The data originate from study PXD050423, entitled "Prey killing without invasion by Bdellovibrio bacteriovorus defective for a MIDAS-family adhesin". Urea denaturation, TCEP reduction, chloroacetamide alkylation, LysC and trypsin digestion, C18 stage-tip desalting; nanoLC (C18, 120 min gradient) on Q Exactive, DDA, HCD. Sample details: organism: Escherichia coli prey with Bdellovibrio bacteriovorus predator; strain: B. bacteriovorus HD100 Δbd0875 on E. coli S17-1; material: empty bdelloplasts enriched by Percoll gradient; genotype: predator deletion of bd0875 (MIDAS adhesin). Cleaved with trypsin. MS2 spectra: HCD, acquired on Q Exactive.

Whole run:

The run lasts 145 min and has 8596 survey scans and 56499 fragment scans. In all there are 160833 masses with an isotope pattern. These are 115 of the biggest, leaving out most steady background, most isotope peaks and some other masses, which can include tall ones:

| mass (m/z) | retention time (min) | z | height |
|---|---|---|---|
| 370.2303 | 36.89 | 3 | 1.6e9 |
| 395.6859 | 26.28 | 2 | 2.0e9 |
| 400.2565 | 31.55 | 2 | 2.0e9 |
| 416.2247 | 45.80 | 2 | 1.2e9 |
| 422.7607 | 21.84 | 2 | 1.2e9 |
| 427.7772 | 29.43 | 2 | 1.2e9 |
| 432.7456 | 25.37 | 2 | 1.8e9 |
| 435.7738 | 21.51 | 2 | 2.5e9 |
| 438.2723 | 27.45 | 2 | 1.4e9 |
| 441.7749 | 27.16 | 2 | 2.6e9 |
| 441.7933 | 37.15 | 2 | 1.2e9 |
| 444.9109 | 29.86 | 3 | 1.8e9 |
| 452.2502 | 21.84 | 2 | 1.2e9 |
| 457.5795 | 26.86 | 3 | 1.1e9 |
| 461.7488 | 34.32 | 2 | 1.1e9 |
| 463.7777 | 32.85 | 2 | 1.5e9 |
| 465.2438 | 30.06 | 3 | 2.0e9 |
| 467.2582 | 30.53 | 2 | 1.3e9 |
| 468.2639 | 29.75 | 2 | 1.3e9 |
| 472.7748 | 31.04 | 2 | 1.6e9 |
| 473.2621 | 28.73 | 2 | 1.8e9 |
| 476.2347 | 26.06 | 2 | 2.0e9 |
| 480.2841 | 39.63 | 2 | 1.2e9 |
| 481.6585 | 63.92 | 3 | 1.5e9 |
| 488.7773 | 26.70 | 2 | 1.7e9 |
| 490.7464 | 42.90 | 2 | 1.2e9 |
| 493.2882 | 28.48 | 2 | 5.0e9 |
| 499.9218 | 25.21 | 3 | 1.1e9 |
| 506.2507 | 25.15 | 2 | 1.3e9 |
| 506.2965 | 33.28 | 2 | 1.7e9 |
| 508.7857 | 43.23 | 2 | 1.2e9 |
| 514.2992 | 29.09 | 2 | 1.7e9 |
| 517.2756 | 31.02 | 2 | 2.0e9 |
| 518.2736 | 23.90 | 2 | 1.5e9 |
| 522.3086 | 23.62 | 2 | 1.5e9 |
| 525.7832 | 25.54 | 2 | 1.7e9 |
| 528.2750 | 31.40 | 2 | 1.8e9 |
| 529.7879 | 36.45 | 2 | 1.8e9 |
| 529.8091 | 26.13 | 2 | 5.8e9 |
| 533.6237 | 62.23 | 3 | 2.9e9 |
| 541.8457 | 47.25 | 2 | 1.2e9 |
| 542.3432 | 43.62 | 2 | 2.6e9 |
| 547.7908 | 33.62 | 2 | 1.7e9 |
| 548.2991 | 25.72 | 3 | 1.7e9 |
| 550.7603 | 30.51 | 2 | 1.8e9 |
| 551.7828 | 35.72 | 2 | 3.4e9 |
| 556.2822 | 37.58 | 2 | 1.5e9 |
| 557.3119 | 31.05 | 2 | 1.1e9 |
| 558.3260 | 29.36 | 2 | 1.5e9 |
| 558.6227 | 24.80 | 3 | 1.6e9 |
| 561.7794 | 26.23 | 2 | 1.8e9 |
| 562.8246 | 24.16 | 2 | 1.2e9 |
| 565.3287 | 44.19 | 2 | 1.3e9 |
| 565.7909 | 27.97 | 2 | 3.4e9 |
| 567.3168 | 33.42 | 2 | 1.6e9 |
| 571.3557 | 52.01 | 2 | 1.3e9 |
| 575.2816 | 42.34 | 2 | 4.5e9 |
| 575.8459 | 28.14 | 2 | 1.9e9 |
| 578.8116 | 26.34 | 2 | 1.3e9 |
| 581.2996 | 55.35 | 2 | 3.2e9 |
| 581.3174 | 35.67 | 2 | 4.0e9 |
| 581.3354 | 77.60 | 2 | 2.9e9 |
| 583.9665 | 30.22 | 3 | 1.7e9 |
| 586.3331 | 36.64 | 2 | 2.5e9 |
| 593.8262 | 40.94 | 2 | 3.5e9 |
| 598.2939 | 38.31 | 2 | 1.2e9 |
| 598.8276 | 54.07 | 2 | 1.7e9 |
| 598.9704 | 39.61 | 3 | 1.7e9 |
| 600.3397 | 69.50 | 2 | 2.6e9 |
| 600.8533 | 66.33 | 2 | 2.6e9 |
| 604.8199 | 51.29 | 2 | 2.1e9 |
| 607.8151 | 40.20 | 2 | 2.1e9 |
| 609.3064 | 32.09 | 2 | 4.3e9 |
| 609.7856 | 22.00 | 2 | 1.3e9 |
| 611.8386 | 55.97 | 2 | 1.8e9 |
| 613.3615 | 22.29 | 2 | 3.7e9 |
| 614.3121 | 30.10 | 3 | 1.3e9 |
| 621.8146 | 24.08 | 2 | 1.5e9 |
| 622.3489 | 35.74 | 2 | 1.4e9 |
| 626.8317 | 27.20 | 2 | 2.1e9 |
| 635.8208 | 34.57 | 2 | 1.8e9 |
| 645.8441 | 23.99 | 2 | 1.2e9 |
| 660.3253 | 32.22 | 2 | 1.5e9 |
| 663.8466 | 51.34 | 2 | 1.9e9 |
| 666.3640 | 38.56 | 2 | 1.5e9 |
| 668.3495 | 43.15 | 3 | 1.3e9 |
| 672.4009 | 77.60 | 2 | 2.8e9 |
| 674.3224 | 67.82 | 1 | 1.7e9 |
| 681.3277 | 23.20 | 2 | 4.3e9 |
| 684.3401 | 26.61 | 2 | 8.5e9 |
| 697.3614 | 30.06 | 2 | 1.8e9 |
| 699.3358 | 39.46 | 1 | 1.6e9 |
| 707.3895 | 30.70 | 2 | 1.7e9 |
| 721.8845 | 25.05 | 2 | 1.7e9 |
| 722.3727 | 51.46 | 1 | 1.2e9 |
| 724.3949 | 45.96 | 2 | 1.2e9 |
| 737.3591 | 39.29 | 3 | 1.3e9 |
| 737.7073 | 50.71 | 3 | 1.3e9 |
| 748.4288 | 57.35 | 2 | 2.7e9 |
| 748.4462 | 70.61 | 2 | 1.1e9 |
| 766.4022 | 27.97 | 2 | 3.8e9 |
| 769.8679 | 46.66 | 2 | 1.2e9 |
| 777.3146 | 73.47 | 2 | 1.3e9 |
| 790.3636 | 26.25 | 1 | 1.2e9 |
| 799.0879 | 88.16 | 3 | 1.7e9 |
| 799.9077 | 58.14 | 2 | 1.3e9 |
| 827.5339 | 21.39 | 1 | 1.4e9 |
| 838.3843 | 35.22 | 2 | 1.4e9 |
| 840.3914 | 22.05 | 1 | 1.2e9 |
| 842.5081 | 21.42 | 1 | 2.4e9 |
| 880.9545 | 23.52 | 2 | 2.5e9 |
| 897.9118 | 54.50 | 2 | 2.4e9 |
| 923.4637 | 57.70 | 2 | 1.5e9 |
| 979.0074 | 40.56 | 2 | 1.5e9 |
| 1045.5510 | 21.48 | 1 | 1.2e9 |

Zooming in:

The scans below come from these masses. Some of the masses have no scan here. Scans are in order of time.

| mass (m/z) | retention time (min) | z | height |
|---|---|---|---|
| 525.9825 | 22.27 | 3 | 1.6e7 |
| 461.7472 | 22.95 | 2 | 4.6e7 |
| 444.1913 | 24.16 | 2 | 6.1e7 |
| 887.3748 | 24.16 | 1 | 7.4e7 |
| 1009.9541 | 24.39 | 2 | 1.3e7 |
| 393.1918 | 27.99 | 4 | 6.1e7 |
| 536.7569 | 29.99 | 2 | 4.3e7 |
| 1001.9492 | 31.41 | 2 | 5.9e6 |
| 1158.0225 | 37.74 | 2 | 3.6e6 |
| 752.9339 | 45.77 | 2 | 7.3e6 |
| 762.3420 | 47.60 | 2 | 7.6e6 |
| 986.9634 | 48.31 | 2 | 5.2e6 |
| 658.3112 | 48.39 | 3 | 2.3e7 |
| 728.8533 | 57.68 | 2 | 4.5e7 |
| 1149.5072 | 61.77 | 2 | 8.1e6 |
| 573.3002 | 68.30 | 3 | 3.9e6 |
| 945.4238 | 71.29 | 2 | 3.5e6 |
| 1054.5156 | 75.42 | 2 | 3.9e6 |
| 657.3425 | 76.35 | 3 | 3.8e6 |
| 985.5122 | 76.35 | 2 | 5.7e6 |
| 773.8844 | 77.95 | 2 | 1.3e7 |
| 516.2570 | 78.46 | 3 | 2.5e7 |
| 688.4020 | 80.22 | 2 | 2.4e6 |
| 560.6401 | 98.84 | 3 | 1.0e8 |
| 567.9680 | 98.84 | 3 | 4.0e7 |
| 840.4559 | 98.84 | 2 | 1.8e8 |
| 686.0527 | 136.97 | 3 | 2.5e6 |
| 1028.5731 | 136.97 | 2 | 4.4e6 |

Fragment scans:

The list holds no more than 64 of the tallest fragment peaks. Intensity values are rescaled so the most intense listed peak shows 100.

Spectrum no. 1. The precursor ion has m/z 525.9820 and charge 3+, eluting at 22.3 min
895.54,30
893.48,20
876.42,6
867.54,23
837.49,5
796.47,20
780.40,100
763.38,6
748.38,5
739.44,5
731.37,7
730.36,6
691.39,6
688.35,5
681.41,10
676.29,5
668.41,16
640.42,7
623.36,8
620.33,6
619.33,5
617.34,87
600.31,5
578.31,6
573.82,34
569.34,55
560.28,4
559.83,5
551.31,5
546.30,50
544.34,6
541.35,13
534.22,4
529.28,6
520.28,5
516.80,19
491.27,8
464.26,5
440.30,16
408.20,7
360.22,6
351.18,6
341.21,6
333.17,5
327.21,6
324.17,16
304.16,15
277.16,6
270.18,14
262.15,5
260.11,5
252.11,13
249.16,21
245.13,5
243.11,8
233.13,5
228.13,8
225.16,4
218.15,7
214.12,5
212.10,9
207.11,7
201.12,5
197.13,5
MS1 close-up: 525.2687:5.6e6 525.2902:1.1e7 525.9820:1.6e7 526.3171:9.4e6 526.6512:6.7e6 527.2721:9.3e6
Ranking: {"RAVLEVAGVHNVLAK": 0.99}
Identified fragments:
mz,ion
569.34,b5
573.82,b11++
895.54,b9
867.54,a9
796.47,b8
516.80,b10++
440.30,b4
668.41,b6
541.35,a5
681.41,y6
228.13,internal VAG
623.36,b12++
218.15,y2
640.42,a6
341.21,y6++
327.21,b3
351.18,internal VHN
544.34,y5
464.26,internal HNVL
201.12,y2-NH3
837.49,y8
559.83,y11-H2O++
739.44,b7

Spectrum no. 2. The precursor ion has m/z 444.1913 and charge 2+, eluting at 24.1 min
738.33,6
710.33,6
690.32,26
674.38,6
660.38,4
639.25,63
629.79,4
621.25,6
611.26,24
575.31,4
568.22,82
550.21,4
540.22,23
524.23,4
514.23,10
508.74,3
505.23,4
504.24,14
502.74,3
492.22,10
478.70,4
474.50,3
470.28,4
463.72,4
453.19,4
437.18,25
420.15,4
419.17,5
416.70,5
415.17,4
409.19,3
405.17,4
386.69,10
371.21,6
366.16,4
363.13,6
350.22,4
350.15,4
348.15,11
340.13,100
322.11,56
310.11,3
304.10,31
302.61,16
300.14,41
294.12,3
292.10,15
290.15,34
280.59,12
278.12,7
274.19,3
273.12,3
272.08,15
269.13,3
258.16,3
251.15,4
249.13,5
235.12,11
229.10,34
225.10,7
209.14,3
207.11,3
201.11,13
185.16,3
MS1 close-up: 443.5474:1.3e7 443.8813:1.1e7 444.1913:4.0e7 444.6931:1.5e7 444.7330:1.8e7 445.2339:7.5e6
Ranking: {"DSHPMAVM": 0.95}
Identified fragments:
mz,ion
340.13,b3
568.22,b5
639.25,b6
322.11,b3-H2O
300.14,internal PMA
229.10,internal PM
437.18,b4
611.26,a6
201.11,internal PM-CO
235.12,internal HP
225.10,internal SH
710.33,a7
738.33,b7
621.25,b6-H2O
249.13,y2
419.17,b4-H2O
550.21,b5-H2O

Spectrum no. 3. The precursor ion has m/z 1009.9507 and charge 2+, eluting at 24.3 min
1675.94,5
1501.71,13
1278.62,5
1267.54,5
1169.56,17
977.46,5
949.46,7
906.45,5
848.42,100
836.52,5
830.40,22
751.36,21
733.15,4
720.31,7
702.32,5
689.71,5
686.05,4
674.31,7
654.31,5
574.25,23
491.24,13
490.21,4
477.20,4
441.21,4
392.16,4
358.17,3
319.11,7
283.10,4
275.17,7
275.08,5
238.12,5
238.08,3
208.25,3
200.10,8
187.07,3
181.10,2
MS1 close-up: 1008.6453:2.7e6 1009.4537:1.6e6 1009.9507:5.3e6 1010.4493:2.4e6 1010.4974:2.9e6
Ranking: {"AQGDM(ox)PAYGYTPPYTDGAK": 0.85, "anything else": 0.15}
Identified fragments:
mz,ion
848.42,y8
574.25,internal PPYTD
830.40,y8-H2O
751.36,y7
1169.56,y11
491.24,y5
200.10,b2
949.46,y9
275.17,y3
702.32,y13++
654.31,y6
477.20,internal PYTD

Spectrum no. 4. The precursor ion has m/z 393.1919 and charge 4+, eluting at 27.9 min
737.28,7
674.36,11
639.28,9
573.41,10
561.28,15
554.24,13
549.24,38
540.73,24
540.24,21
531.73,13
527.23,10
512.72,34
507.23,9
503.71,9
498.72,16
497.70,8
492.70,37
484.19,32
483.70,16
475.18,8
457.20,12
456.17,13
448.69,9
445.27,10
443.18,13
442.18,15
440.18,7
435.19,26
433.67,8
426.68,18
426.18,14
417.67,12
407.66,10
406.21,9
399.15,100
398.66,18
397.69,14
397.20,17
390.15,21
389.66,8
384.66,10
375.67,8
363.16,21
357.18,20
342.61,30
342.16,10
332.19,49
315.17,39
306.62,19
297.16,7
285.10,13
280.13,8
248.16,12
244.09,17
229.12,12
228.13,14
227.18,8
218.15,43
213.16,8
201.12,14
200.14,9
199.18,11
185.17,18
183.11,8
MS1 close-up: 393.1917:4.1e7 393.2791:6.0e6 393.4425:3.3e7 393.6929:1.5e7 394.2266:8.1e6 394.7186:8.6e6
Ranking: {"IDQLSSDVQTLNAK, carrying a calcium ion in place of two protons (+37.947 Da) at an undetermined site": 0.40, "anything else": 0.60}
Identified fragments:
mz,ion
332.19,y3
218.15,y2
315.17,y3-NH3
357.18,b3
498.72,y9-NH3++
201.12,a2
229.12,b2
445.27,y4
200.14,y2-H2O
507.23,y9++

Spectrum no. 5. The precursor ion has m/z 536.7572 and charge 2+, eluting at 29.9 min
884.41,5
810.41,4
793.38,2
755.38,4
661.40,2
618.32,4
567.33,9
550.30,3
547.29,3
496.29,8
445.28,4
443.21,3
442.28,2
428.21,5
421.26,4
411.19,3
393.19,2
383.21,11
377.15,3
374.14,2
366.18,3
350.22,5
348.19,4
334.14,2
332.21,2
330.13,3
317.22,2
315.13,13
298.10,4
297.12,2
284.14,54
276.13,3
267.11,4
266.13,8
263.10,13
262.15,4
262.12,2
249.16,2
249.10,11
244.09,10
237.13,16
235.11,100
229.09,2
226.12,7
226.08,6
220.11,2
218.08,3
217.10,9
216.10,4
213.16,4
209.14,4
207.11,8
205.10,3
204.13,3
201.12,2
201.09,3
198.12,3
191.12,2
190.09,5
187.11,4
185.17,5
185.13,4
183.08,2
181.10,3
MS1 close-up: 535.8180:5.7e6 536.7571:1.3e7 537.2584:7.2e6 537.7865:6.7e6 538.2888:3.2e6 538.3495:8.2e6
Ranking: {"DFNEALVHQ": 0.99}
Identified fragments:
mz,ion
235.11,a2
284.14,y2
237.13,internal VH
263.10,b2
315.13,internal NEA
383.21,y3
244.09,internal NE
567.33,y5
496.29,y4
266.13,y2-H2O
226.08,internal NE-H2O
350.22,internal LVH
185.17,internal LV-CO
185.13,internal AL
216.10,internal NE-CO
421.26,internal ALVH
810.41,y7
213.16,internal LV
267.11,y2-NH3
209.14,internal VH-CO
366.18,y3-NH3
377.15,b3
201.09,internal EA
550.30,y5-NH3
297.12,internal NEA-H2O
262.12,internal FN
183.08,internal EA-H2O
793.38,y7-NH3

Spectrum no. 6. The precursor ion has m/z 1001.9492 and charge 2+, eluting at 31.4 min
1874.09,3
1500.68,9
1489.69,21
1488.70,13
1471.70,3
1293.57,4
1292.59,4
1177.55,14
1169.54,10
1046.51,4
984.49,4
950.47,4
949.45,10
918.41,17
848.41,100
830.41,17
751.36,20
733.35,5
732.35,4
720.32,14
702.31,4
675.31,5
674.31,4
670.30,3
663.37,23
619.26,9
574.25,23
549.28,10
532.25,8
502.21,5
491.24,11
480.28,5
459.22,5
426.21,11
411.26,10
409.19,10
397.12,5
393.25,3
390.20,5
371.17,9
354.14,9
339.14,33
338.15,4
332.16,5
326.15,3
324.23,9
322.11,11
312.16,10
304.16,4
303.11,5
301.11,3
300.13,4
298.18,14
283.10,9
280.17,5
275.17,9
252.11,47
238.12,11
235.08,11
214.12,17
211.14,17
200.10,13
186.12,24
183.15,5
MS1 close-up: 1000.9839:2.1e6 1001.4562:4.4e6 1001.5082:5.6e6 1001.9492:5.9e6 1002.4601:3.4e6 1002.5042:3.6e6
Ranking: {"AQGNMPAYGYTPPYTDGAK at M+1": 0.60, "AQGDMPAYGYTPPYTDGAK": 0.30}
Different peptides fit this precursor.
Identified fragments (best match):
mz,ion
848.41,y8
574.25,internal PPYTD
751.36,y7
830.41,y8-H2O
200.10,b2
491.24,y5
949.45,y9
1169.54,y11
1500.68,y14
275.17,y3
354.14,b4-NH3
371.17,b4
502.21,b5
303.11,internal GNM
733.35,y7-H2O
332.16,internal PAY
390.20,y4
459.22,internal YTPP
300.13,internal QGN
670.30,b7

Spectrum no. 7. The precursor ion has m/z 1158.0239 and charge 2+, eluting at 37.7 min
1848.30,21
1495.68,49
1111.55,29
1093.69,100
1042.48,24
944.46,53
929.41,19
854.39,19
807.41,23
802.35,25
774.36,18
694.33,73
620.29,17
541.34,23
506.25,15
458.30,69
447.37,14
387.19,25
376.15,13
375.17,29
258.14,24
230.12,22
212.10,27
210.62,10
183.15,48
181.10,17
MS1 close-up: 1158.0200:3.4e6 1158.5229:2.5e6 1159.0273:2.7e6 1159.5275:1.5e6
Ranking: {"QTYC(cam)GPIGAEYMHITSTEEK": 0.90}
Identified fragments:
mz,ion
694.33,y6
944.46,y8
1495.68,y13
375.17,b3-H2O
212.10,b2-H2O
802.35,b7-H2O
387.19,y3-H2O
258.14,y2-H2O
807.41,y7
230.12,b2
506.25,y4
376.15,b3-NH3

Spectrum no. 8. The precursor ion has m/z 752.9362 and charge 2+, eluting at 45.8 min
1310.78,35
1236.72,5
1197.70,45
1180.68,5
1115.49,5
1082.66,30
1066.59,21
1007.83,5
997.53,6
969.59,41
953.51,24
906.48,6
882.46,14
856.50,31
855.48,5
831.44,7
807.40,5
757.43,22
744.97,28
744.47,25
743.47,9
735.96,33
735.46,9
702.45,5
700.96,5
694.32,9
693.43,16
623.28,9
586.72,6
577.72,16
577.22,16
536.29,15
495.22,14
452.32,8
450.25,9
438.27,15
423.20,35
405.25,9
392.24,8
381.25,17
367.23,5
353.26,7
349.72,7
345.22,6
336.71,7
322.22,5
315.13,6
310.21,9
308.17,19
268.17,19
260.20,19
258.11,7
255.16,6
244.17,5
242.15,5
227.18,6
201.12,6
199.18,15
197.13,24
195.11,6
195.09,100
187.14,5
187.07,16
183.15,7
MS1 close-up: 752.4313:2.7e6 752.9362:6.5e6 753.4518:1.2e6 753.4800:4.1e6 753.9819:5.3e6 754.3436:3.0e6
Ranking: {"GHIDILVNNAGLIR": 0.90}
Identified fragments:
mz,ion
195.09,b2
1197.70,y11
969.59,y9
423.20,b4
1310.78,y12
856.50,y8
1082.66,y10
757.43,y7
308.17,b3
536.29,b5
199.18,internal IL-CO
227.18,internal IL
1180.68,y11-NH3
242.15,internal AGL

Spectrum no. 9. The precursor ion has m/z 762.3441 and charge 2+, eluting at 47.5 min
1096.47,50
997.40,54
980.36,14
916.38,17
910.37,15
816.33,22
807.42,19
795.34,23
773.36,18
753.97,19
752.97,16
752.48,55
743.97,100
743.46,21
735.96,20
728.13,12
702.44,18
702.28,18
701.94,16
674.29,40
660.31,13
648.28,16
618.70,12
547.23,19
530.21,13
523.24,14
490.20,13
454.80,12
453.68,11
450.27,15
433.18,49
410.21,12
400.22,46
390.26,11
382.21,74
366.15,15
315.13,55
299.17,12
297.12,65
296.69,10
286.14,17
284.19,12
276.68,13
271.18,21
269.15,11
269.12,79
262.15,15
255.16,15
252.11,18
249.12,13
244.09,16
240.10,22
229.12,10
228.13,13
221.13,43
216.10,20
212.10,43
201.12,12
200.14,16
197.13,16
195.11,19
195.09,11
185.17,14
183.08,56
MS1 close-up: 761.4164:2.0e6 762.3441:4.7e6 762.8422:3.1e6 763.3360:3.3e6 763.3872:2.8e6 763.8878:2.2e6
Ranking: {"EAGGIVSDFTGGHNY": 0.99}
Identified fragments:
mz,ion
297.12,b4-H2O
183.08,b2-H2O
315.13,b4
997.40,y9
1096.47,y10
433.18,y3
795.34,y7
240.10,b3-H2O
216.10,internal TGG
547.23,y5
252.11,internal GGH
648.28,y6
366.15,internal GGHN
910.37,y8
490.20,y4
228.13,internal GGI
299.17,internal AGGI
410.21,b5-H2O

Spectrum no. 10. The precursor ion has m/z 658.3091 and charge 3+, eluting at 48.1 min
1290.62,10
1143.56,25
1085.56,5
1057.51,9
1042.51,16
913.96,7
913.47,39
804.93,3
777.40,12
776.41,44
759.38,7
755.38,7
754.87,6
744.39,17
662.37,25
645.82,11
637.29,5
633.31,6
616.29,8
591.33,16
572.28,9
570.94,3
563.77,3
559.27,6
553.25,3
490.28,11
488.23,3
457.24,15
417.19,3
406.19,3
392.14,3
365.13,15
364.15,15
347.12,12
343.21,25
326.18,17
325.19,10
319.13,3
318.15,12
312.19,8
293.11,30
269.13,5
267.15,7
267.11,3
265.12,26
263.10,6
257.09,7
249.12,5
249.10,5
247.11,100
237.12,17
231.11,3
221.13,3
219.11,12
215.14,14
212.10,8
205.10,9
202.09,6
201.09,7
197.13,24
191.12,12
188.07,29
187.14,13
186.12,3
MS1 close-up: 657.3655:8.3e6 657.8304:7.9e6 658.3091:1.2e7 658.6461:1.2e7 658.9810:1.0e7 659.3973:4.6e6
Ranking: {"ATYEAFFTEHNATFPAR": 0.99}
Identified fragments:
mz,ion
776.41,y7
913.47,y8
343.21,y3
1143.56,y10
662.37,y6
326.18,y3-NH3
1042.51,y9
591.33,y5
457.24,y8++
364.15,internal YEA
318.15,b3-H2O
490.28,y4
645.82,y11++
1290.62,y11
572.28,y10++
759.38,y7-NH3
755.38,y13++ isotope
754.87,y13++
563.77,y10-NH3++

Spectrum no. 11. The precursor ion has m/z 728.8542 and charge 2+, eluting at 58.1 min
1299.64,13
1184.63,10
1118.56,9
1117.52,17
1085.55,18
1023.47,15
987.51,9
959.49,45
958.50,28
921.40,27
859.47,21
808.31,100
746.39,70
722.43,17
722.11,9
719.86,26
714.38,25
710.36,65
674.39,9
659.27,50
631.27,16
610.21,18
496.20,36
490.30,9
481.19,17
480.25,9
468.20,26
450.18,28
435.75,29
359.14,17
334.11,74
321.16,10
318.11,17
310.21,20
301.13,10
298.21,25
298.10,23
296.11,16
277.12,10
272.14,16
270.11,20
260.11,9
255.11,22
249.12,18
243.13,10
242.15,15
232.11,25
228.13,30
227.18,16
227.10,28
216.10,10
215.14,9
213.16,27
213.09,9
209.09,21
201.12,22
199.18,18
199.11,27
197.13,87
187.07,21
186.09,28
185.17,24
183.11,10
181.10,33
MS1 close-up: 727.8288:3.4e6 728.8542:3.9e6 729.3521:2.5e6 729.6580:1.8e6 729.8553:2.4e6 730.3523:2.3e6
Ranking: {"EPIPVIPTC(cam)HYM": 0.99}
Identified fragments:
mz,ion
808.31,y6
227.10,b2
450.18,y3
199.11,a2
921.40,y7
209.09,b2-H2O
610.21,y4
1117.52,y9

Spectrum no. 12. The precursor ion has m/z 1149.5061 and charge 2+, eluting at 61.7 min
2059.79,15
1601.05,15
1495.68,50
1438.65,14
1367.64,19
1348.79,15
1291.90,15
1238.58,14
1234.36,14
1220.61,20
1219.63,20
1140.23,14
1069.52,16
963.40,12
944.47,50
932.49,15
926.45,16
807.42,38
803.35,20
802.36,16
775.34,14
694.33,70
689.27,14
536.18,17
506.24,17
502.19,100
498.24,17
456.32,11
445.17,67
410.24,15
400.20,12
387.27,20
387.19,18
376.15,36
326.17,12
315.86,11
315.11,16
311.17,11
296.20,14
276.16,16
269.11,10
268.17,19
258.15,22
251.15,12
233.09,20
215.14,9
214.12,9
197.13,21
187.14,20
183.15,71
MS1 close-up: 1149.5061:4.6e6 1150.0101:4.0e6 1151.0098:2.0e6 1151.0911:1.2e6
Relative to scan 7, this peptide measures about 17.04 Da lighter. Recurring here: that scan's y4, y6, y7, y8 and y13.
Ranking: {"(pyro)-QTYC(cam)GPIGAEYMHITSTEEK": 0.99}
Identified fragments:
mz,ion
694.33,y6
944.47,y8
1495.68,y13
807.42,y7
376.15,b3
258.15,y2-H2O
803.35,b7
268.17,internal GPI
1367.64,y11
387.19,y3-H2O
536.18,b4
506.24,y4
315.11,internal C(cam)GP
276.16,y2
926.45,y8-H2O
1238.58,y10
1438.65,y12

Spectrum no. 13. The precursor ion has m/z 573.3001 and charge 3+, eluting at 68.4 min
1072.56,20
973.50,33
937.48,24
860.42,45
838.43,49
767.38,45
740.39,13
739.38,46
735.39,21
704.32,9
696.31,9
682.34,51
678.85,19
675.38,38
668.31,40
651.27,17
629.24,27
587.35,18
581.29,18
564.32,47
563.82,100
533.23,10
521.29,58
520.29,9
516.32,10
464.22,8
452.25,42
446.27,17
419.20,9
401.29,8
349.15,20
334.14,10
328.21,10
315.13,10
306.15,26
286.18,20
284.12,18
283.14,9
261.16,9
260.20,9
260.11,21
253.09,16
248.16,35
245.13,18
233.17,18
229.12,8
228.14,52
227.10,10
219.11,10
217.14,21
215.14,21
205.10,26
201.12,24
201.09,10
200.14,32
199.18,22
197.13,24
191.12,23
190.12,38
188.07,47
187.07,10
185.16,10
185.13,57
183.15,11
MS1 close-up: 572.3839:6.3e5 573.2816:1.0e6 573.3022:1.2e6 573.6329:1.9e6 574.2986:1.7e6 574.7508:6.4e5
Ranking: not identified

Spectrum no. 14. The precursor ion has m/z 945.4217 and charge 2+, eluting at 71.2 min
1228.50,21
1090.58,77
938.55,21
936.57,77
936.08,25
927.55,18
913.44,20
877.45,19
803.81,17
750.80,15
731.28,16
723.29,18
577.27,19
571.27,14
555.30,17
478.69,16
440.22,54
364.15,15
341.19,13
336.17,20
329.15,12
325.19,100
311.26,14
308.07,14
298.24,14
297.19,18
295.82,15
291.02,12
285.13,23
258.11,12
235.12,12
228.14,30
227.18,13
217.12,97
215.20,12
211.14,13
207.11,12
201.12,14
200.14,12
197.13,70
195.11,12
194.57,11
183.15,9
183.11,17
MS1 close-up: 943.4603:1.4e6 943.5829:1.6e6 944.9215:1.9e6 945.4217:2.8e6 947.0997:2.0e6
Ranking: no confident match

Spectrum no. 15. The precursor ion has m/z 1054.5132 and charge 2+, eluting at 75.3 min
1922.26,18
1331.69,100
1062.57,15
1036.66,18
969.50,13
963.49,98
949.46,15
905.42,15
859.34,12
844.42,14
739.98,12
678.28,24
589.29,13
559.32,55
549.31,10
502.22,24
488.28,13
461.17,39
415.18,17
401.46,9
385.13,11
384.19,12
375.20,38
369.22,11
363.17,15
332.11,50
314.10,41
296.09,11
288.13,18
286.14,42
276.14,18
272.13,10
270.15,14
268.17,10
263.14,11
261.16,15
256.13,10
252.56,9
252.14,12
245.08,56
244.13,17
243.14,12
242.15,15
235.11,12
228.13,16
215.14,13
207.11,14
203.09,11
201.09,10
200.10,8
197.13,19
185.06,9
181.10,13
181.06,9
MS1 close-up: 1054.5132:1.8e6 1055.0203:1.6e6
Ranking: {"AVDESFQPTAVGFAEALNNK": 0.90}
Identified fragments:
mz,ion
1331.69,y13
963.49,y9
559.32,y5
332.11,internal DES
286.14,b3
314.10,internal DES-H2O
375.20,y3
502.22,b5
276.14,internal GFA
244.13,y2-NH3
415.18,b4
228.13,internal AVG
1062.57,y10
363.17,internal SFQ
261.16,y2
270.15,internal PTA
488.28,y4
252.14,internal PTA-H2O
369.22,internal PTAV
272.13,internal AEA

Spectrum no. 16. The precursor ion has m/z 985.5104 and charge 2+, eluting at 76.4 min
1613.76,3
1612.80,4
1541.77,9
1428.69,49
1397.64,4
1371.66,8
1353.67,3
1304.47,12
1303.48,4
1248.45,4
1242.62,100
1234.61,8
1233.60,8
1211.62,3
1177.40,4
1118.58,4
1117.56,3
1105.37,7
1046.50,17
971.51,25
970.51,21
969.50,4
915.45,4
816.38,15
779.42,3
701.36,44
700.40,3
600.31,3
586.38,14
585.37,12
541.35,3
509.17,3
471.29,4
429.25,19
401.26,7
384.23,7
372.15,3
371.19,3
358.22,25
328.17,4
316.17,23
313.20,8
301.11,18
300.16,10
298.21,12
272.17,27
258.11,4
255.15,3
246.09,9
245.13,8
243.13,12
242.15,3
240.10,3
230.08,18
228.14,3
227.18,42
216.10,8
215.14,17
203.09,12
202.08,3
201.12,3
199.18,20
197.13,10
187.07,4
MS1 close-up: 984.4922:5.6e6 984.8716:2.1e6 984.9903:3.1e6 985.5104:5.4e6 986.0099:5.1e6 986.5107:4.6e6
Ranking: {"LLMAIGEPVMVDTAQEPR": 0.99}
Identified fragments:
mz,ion
1242.62,y11
1428.69,y13
701.36,y6
227.18,b2
272.17,y2
358.22,b3
316.17,internal LMA
199.18,a2
429.25,b4
1046.50,y9
816.38,y7
203.09,internal MA
197.13,internal PV
300.16,internal IGE
1541.77,y14
245.13,internal LM
1371.66,y12
401.26,a4
1612.80,y15
915.45,y8
258.11,internal QE
187.07,internal GE
328.17,internal PVM
371.19,internal AIGE
242.15,internal AIG
600.31,y5
1353.67,y12-H2O
240.10,internal QE-H2O
255.15,y2-NH3

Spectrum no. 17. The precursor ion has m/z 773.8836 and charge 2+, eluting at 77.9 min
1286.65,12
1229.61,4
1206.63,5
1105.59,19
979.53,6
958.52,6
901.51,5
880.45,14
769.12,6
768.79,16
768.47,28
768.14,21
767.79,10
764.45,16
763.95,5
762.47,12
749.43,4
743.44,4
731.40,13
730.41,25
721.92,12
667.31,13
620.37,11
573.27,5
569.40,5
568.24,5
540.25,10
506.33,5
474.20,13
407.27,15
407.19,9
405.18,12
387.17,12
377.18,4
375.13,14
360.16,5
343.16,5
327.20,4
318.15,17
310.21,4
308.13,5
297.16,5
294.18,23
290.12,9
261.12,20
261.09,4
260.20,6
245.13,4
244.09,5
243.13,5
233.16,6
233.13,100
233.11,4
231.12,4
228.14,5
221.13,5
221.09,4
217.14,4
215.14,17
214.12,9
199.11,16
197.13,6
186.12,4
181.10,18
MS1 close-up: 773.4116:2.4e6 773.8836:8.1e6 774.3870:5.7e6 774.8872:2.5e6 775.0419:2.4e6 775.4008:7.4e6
Ranking: {"PYGSYVMENVLFK": 0.99}
Identified fragments:
mz,ion
233.13,a2
294.18,y2
261.12,b2
318.15,b3
407.27,y3
375.13,internal MEN
880.45,y7
731.40,y6-H2O
474.20,internal VMEN
667.31,b6
1286.65,y11
387.17,b4-H2O
405.18,b4
620.37,y5
540.25,a5
407.19,internal GSYV
290.12,internal YGS-H2O
214.12,internal NV
979.53,y8
360.16,internal VME
244.09,internal EN
568.24,b5
343.16,internal ENV
506.33,y4
308.13,internal YGS
749.43,y6
327.20,internal NVL
221.09,internal YG
1229.61,y10
231.12,internal VM
186.12,internal NV-CO
377.18,a4

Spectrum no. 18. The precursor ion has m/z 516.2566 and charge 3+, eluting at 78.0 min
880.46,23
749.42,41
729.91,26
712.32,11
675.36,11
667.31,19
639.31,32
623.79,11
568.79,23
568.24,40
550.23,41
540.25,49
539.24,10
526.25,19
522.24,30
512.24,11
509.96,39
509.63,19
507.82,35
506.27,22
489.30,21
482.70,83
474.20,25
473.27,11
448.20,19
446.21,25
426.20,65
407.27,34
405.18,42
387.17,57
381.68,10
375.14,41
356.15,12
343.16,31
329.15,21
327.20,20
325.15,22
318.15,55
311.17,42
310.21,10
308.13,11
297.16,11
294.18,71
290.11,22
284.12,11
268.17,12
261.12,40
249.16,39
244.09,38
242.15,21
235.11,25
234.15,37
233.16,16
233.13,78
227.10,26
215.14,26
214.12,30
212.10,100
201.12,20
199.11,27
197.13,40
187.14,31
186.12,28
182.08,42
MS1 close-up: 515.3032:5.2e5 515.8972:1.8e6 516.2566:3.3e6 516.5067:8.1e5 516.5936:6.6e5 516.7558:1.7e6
Same neutral mass as scan 17, at another charge and at about the same time. Recurring here: that scan's b3, b4, b5, b6, y2, y3, y6 and y7.
Ranking: {"PYGSYVMENVLFK": 0.99}
Identified fragments:
mz,ion
233.13,a2
294.18,y2
387.17,b4-H2O
318.15,b3
540.25,a5
405.18,b4
550.23,b5-H2O
375.14,internal MEN
749.42,y6
568.24,b5
261.12,b2
407.27,y3
639.31,a6
343.16,internal ENV
474.20,internal VMEN
880.46,y7
290.11,internal YGS-H2O
325.15,internal ENV-H2O
489.30,y4-NH3
327.20,internal NVL
667.31,b6
308.13,internal YGS

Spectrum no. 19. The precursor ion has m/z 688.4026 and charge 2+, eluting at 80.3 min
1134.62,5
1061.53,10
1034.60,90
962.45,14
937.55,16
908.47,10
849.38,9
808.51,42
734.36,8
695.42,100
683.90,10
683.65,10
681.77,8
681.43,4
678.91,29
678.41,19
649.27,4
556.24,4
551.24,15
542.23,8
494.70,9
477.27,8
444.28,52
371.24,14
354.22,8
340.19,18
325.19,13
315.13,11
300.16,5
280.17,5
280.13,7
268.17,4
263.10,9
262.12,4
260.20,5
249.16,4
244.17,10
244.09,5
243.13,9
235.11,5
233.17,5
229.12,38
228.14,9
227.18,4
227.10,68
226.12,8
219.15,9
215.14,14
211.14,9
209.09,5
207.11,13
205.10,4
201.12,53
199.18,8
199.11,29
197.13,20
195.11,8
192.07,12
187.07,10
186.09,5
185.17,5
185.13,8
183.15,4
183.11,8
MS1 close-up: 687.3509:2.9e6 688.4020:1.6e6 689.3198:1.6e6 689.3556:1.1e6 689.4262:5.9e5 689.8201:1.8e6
Ranking: {"DLLPELPVQPVR": 0.99}
Identified fragments:
mz,ion
695.42,y6
1034.60,y9
201.12,a2
808.51,y7
229.12,b2
340.19,internal LPE
937.55,y8
371.24,y3
325.19,internal PVQ
354.22,y3-NH3

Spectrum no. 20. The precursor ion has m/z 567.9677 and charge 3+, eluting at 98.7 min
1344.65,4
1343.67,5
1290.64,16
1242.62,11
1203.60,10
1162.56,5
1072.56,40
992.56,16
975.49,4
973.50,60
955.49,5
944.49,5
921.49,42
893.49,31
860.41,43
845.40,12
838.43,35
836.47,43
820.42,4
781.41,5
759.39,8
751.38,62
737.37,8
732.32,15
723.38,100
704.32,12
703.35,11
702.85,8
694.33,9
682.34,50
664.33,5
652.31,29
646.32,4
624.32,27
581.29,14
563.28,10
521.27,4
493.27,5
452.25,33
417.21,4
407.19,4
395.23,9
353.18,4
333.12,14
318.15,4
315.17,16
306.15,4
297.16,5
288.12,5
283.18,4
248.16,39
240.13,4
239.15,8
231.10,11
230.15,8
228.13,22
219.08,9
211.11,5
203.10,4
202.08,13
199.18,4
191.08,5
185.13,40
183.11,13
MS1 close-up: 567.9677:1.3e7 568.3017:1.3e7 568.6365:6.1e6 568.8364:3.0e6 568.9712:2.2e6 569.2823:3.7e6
Ranking: none found

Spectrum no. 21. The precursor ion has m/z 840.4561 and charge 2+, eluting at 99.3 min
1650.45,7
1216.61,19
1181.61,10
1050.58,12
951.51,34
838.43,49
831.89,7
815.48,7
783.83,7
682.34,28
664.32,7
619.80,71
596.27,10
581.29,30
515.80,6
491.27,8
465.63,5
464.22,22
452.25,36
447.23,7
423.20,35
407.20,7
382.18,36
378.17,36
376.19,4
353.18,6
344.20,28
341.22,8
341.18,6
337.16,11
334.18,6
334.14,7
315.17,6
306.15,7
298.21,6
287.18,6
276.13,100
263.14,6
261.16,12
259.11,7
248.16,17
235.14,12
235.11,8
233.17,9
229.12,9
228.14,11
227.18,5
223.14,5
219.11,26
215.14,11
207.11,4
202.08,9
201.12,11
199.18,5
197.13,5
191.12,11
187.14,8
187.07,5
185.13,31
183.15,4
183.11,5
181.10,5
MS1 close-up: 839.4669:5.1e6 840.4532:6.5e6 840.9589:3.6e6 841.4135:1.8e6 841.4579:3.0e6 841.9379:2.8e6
Ranking: {"ALLNSMVIGVTEGFTK": 0.99}
Identified fragments:
mz,ion
838.43,y8
452.25,y4
951.51,y9
185.13,b2
581.29,y5
344.20,internal MVI
682.34,y6
248.16,y2
1050.58,y10
341.22,internal LLN
334.14,internal EGF
306.15,internal GFT
664.32,y6-H2O
298.21,b3
315.17,internal LNS

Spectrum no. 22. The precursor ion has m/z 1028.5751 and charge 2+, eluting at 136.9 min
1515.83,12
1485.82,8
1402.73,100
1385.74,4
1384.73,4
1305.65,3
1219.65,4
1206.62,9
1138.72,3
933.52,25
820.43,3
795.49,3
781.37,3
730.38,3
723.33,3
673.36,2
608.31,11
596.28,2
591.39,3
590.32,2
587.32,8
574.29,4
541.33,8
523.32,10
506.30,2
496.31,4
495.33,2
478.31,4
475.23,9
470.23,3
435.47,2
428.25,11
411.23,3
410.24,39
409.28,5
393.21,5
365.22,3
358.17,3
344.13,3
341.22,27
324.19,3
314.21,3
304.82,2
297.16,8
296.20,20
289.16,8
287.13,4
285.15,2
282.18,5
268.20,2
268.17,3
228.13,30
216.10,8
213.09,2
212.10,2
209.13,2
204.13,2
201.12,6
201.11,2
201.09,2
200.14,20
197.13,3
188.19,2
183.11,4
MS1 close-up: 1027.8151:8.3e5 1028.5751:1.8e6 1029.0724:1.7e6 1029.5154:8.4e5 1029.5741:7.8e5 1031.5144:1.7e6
Ranking: {"NLLSLLPVGTDIFVVGENR": 0.99}
Identified fragments:
mz,ion
1402.73,y13
410.24,b4-H2O
228.13,b2
341.22,b3
933.52,y8
200.14,a2
296.20,internal LLS-H2O
1515.83,y14
428.25,b4
523.32,b5-H2O
1206.62,y11
475.23,y4
289.16,y2
541.33,b5
201.12,internal LS
1385.74,y13-H2O isotope
183.11,internal LS-H2O
574.29,y5
1384.73,y13-H2O
820.43,y7
197.13,internal PV
314.21,internal LLS
324.19,b3-NH3
673.36,y6

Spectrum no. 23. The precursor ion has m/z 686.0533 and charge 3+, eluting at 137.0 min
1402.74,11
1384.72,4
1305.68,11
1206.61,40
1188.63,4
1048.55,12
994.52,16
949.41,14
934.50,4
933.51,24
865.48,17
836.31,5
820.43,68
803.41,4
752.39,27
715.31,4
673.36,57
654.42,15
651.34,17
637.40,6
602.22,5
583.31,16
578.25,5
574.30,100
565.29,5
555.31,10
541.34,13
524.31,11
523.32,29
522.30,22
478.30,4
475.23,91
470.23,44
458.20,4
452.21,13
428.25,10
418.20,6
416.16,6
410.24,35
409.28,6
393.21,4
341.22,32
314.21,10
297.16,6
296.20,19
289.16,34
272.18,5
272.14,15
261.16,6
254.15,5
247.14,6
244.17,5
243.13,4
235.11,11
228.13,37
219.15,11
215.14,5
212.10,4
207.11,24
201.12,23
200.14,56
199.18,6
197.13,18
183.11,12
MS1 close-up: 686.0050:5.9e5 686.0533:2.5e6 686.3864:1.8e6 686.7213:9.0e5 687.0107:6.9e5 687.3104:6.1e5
The same neutral mass as scan 22, at another charge and at about the same time. The peaks in common include scan 22's y2, y4, y5, y6, y7, y8, y11 and y13.
Ranking: {"NLLSLLPVGTDIFVVGENR": 0.99}
Identified fragments:
mz,ion
574.30,y5
475.23,y4
820.43,y7
673.36,y6
200.14,a2
470.23,internal PVGTD
1206.61,y11
228.13,b2
410.24,b4-H2O
289.16,y2
341.22,b3
523.32,b5-H2O
933.51,y8
201.12,internal LS
296.20,internal LLS-H2O
197.13,internal PV
583.31,internal PVGTDI
272.14,y2-NH3
654.42,b6
541.34,b5
183.11,internal LS-H2O
1048.55,y9
524.31,b5-NH3
1305.68,y12
1402.74,y13
219.15,internal FV-CO
428.25,b4
314.21,internal LLS
247.14,internal FV
418.20,y3
261.16,internal IF
637.40,b6-NH3
254.15,internal PVG
803.41,y7-NH3
458.20,y4-NH3
1384.72,y13-H2O

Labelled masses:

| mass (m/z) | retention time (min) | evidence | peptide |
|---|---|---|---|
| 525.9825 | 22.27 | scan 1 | RAVLEVAGVHNVLAK |
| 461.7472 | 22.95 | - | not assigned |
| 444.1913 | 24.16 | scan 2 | DSHPMAVM |
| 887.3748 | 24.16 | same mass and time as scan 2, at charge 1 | DSHPMAVM |
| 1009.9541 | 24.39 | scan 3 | AQGDM(ox)PAYGYTPPYTDGAK |
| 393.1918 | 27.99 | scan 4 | IDQLSSDVQTLNAK with a calcium ion in place of two protons (+37.947 Da); the site is not settled (only a guess) |
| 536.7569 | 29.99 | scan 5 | DFNEALVHQ |
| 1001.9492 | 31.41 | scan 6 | AQGNMPAYGYTPPYTDGAK at M+1 (uncertain) |
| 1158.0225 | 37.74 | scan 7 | QTYC(cam)GPIGAEYMHITSTEEK |
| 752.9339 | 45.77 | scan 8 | GHIDILVNNAGLIR |
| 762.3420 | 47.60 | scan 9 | EAGGIVSDFTGGHNY |
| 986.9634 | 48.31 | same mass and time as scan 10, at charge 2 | ATYEAFFTEHNATFPAR |
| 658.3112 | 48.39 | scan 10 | ATYEAFFTEHNATFPAR |
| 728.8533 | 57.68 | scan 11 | EPIPVIPTC(cam)HYM |
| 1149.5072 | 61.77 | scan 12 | (pyro)-QTYC(cam)GPIGAEYMHITSTEEK |
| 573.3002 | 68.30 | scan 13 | not assigned |
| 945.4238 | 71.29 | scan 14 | not assigned |
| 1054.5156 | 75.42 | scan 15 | AVDESFQPTAVGFAEALNNK |
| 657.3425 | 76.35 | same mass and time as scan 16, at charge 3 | LLMAIGEPVMVDTAQEPR |
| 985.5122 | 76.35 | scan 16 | LLMAIGEPVMVDTAQEPR |
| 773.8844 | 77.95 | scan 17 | PYGSYVMENVLFK |
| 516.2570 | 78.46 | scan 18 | PYGSYVMENVLFK |
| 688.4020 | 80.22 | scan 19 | DLLPELPVQPVR |
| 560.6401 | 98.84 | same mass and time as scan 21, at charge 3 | ALLNSMVIGVTEGFTK |
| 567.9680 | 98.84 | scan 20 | not assigned |
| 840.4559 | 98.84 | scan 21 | ALLNSMVIGVTEGFTK |
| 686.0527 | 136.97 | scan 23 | NLLSLLPVGTDIFVVGENR |
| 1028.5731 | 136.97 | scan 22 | NLLSLLPVGTDIFVVGENR |